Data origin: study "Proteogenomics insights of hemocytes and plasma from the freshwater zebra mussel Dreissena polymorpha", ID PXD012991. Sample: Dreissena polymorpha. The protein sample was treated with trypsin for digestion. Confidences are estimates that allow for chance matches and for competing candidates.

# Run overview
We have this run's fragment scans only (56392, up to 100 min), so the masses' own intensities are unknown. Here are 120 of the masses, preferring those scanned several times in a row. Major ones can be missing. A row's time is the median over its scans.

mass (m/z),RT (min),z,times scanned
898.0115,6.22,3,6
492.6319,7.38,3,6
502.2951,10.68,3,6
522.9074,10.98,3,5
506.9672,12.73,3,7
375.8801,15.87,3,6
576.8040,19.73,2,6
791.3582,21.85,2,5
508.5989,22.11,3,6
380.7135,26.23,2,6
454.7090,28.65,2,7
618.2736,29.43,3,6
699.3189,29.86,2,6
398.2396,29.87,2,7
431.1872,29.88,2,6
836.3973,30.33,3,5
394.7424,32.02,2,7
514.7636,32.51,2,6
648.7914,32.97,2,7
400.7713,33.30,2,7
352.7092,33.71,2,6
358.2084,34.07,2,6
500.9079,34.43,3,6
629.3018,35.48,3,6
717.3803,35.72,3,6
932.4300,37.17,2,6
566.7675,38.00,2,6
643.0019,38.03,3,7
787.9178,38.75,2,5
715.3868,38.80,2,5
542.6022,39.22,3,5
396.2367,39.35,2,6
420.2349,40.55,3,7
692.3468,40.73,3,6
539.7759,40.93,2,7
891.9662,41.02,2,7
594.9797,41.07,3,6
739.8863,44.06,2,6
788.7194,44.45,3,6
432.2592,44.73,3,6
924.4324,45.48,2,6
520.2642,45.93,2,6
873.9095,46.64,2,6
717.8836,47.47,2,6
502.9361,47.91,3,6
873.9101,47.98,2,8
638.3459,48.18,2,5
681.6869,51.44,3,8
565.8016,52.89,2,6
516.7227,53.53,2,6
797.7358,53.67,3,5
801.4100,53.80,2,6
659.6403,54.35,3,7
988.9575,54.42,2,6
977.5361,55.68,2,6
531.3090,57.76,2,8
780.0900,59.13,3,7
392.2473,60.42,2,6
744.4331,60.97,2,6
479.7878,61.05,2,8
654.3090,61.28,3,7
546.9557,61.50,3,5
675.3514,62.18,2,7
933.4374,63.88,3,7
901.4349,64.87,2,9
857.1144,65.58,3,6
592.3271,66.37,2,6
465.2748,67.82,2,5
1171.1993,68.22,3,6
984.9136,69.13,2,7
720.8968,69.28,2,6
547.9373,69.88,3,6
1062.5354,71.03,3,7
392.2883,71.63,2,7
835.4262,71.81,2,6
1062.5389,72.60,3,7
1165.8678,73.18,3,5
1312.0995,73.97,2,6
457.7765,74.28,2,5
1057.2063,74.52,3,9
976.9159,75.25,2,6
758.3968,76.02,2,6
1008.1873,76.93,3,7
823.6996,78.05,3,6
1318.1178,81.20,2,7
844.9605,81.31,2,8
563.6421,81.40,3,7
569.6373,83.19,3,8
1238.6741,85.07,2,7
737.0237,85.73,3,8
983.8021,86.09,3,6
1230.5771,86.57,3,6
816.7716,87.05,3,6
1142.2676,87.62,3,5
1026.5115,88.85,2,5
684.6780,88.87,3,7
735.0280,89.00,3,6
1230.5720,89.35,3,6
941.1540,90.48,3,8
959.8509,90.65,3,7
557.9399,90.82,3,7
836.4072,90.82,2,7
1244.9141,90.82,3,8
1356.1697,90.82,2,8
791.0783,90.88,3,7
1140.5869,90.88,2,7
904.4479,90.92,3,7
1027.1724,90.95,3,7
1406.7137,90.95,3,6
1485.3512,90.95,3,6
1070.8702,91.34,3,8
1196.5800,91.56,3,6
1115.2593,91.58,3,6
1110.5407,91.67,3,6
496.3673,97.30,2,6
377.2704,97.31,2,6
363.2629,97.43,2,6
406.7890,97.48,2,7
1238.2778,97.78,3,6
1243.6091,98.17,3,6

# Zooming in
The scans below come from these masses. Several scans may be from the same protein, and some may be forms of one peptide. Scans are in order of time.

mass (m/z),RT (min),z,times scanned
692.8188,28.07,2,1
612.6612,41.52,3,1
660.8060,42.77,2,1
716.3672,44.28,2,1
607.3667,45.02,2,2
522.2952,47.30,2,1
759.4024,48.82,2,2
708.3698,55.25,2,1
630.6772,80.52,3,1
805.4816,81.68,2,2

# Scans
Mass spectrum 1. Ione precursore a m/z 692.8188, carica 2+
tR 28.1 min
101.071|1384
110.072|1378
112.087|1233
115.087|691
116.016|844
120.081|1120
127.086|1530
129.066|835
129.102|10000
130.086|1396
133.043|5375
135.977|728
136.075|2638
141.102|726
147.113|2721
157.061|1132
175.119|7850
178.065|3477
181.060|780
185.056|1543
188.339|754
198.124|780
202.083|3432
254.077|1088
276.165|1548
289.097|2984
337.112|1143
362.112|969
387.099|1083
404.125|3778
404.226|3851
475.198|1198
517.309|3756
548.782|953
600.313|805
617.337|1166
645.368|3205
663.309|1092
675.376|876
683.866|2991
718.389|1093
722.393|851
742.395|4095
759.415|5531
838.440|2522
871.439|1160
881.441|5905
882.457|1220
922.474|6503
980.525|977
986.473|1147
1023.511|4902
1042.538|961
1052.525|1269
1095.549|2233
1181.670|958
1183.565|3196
Potential peptides:
1. SNC[+57.0215]TYNQLQTR - firm
From: Transcription elongation factor (DPMN_137584, A0A9D4JHT2)
Matched peaks: 175.119 is y1, 276.165 is y2, 404.226 is y3, 517.309 is y4, 645.368 is y5, 759.415 is y6, 922.474 is y7, 1023.511 is y8, 1183.565 is y9, 202.083 is b2, 362.112 is b3, 742.395 is y6-NH3, 185.056 is b2-NH3, 101.071 is Imm-Q, 112.087 is Imm-R-NH3, 133.043 is Imm-C(cam), 136.075 is Imm-Y

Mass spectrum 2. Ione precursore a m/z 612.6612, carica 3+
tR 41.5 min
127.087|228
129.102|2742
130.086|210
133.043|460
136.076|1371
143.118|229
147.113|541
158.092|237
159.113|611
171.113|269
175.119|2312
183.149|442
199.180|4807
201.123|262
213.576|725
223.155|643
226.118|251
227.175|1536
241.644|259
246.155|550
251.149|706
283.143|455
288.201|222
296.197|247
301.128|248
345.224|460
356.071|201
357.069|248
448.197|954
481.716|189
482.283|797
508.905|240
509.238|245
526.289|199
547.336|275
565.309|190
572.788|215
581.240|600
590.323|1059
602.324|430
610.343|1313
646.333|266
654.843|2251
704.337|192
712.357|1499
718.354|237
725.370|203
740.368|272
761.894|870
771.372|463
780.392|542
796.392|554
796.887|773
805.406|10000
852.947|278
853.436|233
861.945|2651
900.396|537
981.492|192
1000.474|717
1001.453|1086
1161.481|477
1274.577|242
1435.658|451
Potential peptides:
1. ILSVDEQGLRDNHALR - firm
From: Fumarylacetoacetase (DPMN_162690, A0A9D4EVE2)
Matched peaks: 175.119 is y1, 288.201 is y2, 610.343 is y5, 725.370 is y6, 526.289 is y9(2+), 590.323 is y10(2+), 654.843 is y11(2+), 712.357 is y12(2+), 761.894 is y13(2+), 805.406 is y14(2+), 861.945 is y15(2+), 227.175 is b2, 158.092 is y1-NH3, 646.333 is y11-NH3(2+), 796.392 is y14-H2O(2+), 796.887 is y14-NH3(2+), 852.947 is y15-H2O(2+), 853.436 is y15-NH3(2+), 296.197 is b3-H2O, 199.180 is a2, 143.118 is internal-GL-CO, 171.113 is internal-GL, 201.123 is internal-LS

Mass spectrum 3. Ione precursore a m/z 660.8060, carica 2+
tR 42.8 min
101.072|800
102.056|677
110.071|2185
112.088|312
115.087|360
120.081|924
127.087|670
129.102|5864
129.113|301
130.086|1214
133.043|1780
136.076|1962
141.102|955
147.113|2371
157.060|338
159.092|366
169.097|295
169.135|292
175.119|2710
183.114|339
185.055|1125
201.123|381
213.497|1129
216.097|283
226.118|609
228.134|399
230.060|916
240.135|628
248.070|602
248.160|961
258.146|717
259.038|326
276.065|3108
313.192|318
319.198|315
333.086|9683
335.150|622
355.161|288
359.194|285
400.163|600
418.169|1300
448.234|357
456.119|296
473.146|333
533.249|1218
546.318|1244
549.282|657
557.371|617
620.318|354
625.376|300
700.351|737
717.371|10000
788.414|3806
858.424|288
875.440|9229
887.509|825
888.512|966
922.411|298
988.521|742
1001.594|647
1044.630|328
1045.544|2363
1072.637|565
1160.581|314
Potential peptides:
1. C[+57.0215]DGLSAPATIC[+57.0215]R - firm
From: Fumarylacetoacetase (DPMN_162690, A0A9D4EVE2)
Matched peaks: 175.119 is y1, 335.150 is y2, 448.234 is y3, 549.282 is y4, 620.318 is y5, 717.371 is y6, 788.414 is y7, 875.440 is y8, 988.521 is y9, 1045.544 is y10, 1160.581 is y11, 276.065 is b2, 333.086 is b3, 700.351 is y6-NH3, 133.043 is a1, 248.070 is a2, 141.102 is internal-AP-CO, 169.097 is internal-AP, 183.114 is internal-LS-H2O, 201.123 is internal-LS, 240.135 is internal-APA, 258.146 is internal-GLS, 112.088 is Imm-R-NH3, 129.113 is Imm-R

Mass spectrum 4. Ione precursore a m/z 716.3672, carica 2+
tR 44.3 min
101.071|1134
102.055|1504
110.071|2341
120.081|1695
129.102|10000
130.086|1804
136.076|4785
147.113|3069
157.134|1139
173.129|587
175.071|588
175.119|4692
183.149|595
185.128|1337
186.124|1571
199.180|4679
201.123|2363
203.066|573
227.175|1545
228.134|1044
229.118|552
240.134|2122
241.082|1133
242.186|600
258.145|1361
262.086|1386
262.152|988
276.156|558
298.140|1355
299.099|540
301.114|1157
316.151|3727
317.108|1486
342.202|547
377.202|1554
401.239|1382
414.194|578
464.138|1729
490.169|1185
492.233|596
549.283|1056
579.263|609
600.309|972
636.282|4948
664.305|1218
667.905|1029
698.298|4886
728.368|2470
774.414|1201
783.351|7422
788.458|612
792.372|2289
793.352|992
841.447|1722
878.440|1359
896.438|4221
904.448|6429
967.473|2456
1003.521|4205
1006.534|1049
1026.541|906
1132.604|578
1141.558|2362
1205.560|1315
Potential peptides:
1. LLDGQIQDQM[+15.9949]VR - good
From: Tetraspanin (DPMN_165362, A0A9D4EVY7)
Matched peaks: 175.119 is y1, 549.283 is y4, 664.305 is y5, 792.372 is y6, 1205.560 is y10, 227.175 is b2, 342.202 is b3, 600.309 is y5-CH4SO, 728.368 is y6-CH4SO, 841.447 is y7-CH4SO, 1141.558 is y10-CH4SO, 199.180 is a2, 101.071 is Imm-Q
Likely interfering peptide: DSNM[+15.9949]ALFGSDTEK (2+, m/z 715.81): 147.113 is y1, 203.066 is b2, 276.156 is y2, 317.108 is b3, 377.202 is y3, 492.233 is y4, 579.263 is y5, 636.282 is y6, 783.351 is y7, 896.438 is y8, 967.473 is y9

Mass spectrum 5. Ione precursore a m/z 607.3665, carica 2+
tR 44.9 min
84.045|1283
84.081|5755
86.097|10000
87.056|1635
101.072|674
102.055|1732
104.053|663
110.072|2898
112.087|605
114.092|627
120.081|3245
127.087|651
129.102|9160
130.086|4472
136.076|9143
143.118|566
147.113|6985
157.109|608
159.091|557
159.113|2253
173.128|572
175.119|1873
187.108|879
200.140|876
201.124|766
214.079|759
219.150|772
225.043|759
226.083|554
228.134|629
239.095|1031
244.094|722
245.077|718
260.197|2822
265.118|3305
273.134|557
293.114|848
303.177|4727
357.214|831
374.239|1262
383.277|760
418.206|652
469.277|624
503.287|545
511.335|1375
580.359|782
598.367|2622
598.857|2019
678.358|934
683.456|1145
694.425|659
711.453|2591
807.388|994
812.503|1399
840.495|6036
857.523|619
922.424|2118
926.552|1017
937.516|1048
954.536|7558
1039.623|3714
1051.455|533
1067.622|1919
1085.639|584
Potential peptides:
1. RILQSLENLK - firm
From: Small ribosomal subunit protein eS19 (DPMN_076934, A0A9D3YP01)
Matched peaks: 147.113 is y1, 260.197 is y2, 374.239 is y3, 503.287 is y4, 383.277 is b3, 511.335 is b4, 598.367 is b5, 711.453 is b6, 840.495 is b7, 954.536 is b8, 1067.622 is b9, 129.102 is y1-H2O, 130.086 is y1-NH3, 357.214 is y3-NH3, 1039.623 is y9-H2O, 580.359 is b5-H2O, 694.425 is b6-NH3, 937.516 is b8-NH3, 683.456 is a6, 812.503 is a7, 598.857 is p-NH3(2+), 173.128 is internal-SL-CO, 200.140 is internal-NL-CO, 201.124 is internal-SL, 226.083 is internal-EN-H2O, 228.134 is internal-NL, 244.094 is internal-EN, 84.045 is Imm-E-H2O, 84.081 is Imm-K-NH3, 86.097 is Imm-L/I, 87.056 is Imm-N, 101.072 is Imm-Q, 102.055 is Imm-E, 112.087 is Imm-R-NH3

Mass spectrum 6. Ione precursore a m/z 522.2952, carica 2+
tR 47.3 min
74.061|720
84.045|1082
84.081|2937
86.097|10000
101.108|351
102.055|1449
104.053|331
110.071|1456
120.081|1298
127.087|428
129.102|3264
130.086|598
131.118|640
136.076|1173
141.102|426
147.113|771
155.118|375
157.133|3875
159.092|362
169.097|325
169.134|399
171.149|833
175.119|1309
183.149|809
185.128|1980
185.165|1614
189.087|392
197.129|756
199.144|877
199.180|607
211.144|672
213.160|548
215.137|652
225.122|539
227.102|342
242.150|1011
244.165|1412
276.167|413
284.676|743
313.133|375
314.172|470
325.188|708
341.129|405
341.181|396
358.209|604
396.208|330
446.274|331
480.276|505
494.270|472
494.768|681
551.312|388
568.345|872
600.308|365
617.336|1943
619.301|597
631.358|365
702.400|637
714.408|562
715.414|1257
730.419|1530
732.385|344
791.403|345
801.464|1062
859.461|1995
Potential peptides:
1. AIELGNGLTR - firm
From: Fumarylacetoacetase (DPMN_162690, A0A9D4EVE2)
Matched peaks: 175.119 is y1, 276.167 is y2, 446.274 is y4, 617.336 is y6, 730.419 is y7, 859.461 is y8, 185.128 is b2, 314.172 is b3, 600.308 is y6-NH3, 157.133 is a2, 74.061 is Imm-T, 84.045 is Imm-E-H2O, 86.097 is Imm-L/I, 102.055 is Imm-E

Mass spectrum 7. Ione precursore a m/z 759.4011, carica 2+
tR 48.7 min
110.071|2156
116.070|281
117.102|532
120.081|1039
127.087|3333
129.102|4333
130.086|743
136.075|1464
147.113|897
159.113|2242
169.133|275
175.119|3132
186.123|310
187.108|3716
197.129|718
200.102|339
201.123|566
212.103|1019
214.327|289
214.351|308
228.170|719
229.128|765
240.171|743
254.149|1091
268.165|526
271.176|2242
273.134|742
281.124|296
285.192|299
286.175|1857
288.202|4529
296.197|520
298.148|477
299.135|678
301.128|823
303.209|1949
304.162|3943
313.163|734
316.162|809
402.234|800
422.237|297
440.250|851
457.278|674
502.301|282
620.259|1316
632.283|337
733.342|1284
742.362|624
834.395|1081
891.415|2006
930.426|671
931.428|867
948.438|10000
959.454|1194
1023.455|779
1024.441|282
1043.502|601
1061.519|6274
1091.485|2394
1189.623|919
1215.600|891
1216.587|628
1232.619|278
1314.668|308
Potential peptides: none found

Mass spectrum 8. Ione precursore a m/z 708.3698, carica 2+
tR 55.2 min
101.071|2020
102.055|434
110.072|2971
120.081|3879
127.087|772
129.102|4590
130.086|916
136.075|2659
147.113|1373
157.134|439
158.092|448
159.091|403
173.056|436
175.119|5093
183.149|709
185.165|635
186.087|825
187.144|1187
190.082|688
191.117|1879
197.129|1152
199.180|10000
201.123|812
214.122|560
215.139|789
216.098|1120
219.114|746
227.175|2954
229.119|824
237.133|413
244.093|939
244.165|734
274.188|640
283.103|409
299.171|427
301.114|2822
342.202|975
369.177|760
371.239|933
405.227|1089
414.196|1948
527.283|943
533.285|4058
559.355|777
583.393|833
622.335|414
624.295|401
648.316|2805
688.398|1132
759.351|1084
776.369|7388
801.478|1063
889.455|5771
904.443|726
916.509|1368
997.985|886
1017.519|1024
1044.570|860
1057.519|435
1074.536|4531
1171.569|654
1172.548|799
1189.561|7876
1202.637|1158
Against scan 4, this peptide measures about 15.99 Da lighter. Recurring here: scan 4's b2, b3 and y1. Shifted by that mass: that scan's y4 to 533.285, y5 to 648.316, y6 to 776.369, y10 to 1189.561.
Potential peptides:
1. LLDGQIQDQMVR - firm
From: Tetraspanin (DPMN_165362, A0A9D4EVY7)
Matched peaks: 175.119 is y1, 274.188 is y2, 405.227 is y3, 533.285 is y4, 648.316 is y5, 776.369 is y6, 889.455 is y7, 1017.519 is y8, 1074.536 is y9, 1189.561 is y10, 227.175 is b2, 342.202 is b3, 527.283 is b5, 158.092 is y1-NH3, 759.351 is y6-NH3, 1057.519 is y9-NH3, 1172.548 is y10-NH3, 199.180 is a2, 173.056 is internal-DG, 186.087 is internal-GQ, 201.123 is internal-LD-CO, 216.098 is internal-QD-CO, 229.119 is internal-LD, 244.093 is internal-QD, 299.171 is internal-GQI, 301.114 is internal-DGQ, 414.196 is internal-LDGQ, 101.071 is Imm-Q

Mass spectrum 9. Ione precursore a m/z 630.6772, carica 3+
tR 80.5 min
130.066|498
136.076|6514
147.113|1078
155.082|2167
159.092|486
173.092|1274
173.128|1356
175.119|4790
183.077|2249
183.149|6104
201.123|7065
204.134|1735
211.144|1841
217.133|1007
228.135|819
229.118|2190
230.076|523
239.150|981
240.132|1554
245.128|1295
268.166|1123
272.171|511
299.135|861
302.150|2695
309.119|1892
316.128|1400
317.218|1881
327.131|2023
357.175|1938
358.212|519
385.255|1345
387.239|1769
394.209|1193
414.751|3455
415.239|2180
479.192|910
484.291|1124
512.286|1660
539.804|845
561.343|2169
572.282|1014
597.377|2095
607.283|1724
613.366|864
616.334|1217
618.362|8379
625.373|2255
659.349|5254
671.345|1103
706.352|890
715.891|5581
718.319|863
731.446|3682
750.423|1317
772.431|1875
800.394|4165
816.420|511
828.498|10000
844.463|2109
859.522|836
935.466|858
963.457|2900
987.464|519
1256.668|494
Potential peptides:
1. DIQKWEYVPLGPFLGK - firm
From: Fumarylacetoacetase (DPMN_162690, A0A9D4EVE2)
Matched peaks: 147.113 is y1, 204.134 is y2, 317.218 is y3, 561.343 is y5, 618.362 is y6, 731.446 is y7, 828.498 is y8, 414.751 is y8(2+), 229.118 is b2, 357.175 is b3, 671.345 is b5, 800.394 is b6, 963.457 is b7, 201.123 is a2, 935.466 is a7, 155.082 is internal-GP, 183.149 is internal-PL-CO, 211.144 is internal-PL, 217.133 is internal-PF-CO, 245.128 is internal-PF, 268.166 is internal-PLG, 302.150 is internal-GPF, 316.128 is internal-WE, 358.212 is internal-PFL, 479.192 is internal-WEY, 512.286 is internal-PLGPF, 572.282 is internal-QKWE, 607.283 is internal-KWEY, 625.373 is internal-PLGPFL, 136.076 is Imm-Y, 159.092 is Imm-W

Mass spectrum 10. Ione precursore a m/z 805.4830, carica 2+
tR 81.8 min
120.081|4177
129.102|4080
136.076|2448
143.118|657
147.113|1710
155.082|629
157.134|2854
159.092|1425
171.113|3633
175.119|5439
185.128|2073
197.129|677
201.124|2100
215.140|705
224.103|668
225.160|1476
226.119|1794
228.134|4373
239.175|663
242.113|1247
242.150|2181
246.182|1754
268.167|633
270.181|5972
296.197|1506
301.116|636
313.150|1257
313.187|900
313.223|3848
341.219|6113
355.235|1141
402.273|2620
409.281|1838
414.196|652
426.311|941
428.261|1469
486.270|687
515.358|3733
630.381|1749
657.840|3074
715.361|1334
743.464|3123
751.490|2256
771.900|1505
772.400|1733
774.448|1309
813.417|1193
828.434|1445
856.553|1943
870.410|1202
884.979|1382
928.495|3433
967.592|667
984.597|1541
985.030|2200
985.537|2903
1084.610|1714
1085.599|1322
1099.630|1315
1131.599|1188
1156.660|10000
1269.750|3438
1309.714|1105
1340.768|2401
Potential peptides:
1. IGVAIGDQILDLGVVK - firm
From: Fumarylacetoacetase (DPMN_162690, A0A9D4EVE2)
Matched peaks: 147.113 is y1, 246.182 is y2, 402.273 is y4, 515.358 is y5, 630.381 is y6, 743.464 is y7, 856.553 is y8, 984.597 is y9, 1099.630 is y10, 1156.660 is y11, 1269.750 is y12, 1340.768 is y13, 171.113 is b2, 270.181 is b3, 341.219 is b4, 129.102 is y1-H2O, 967.592 is y9-NH3, 143.118 is a2, 313.223 is a4, 228.134 is internal-GVA, 242.150 is internal-AIG, 301.116 is internal-GDQ, 355.235 is internal-QIL, 414.196 is internal-IGDQ

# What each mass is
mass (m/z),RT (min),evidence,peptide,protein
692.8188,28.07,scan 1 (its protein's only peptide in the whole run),SNC[+57.0215]TYNQLQTR,Transcription elongation factor (A0A9D4JHT2) (rests on one peptide)
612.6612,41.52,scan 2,ILSVDEQGLRDNHALR,Fumarylacetoacetase (A0A9D4EVE2)
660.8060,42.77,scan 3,C[+57.0215]DGLSAPATIC[+57.0215]R,Fumarylacetoacetase (A0A9D4EVE2)
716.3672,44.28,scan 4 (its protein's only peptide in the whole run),LLDGQIQDQM[+15.9949]VR,Tetraspanin (A0A9D4EVY7) (rests on one peptide)
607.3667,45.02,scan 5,RILQSLENLK,Small ribosomal subunit protein eS19 (A0A9D3YP01)
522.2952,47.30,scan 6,AIELGNGLTR,Fumarylacetoacetase (A0A9D4EVE2)
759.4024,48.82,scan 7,not assigned,-
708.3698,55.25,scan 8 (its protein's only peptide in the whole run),LLDGQIQDQMVR,Tetraspanin (A0A9D4EVY7) (rests on one peptide)
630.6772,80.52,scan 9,DIQKWEYVPLGPFLGK,Fumarylacetoacetase (A0A9D4EVE2)
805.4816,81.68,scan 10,IGVAIGDQILDLGVVK,Fumarylacetoacetase (A0A9D4EVE2)

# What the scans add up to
- Scans 2, 3, 6, 9 and 10: 5 peptides of Fumarylacetoacetase (DPMN_162690, A0A9D4EVE2). These scans cover residues 32-47, 88-103, 238-253, 305-316 and 372-381 of its 418 residues.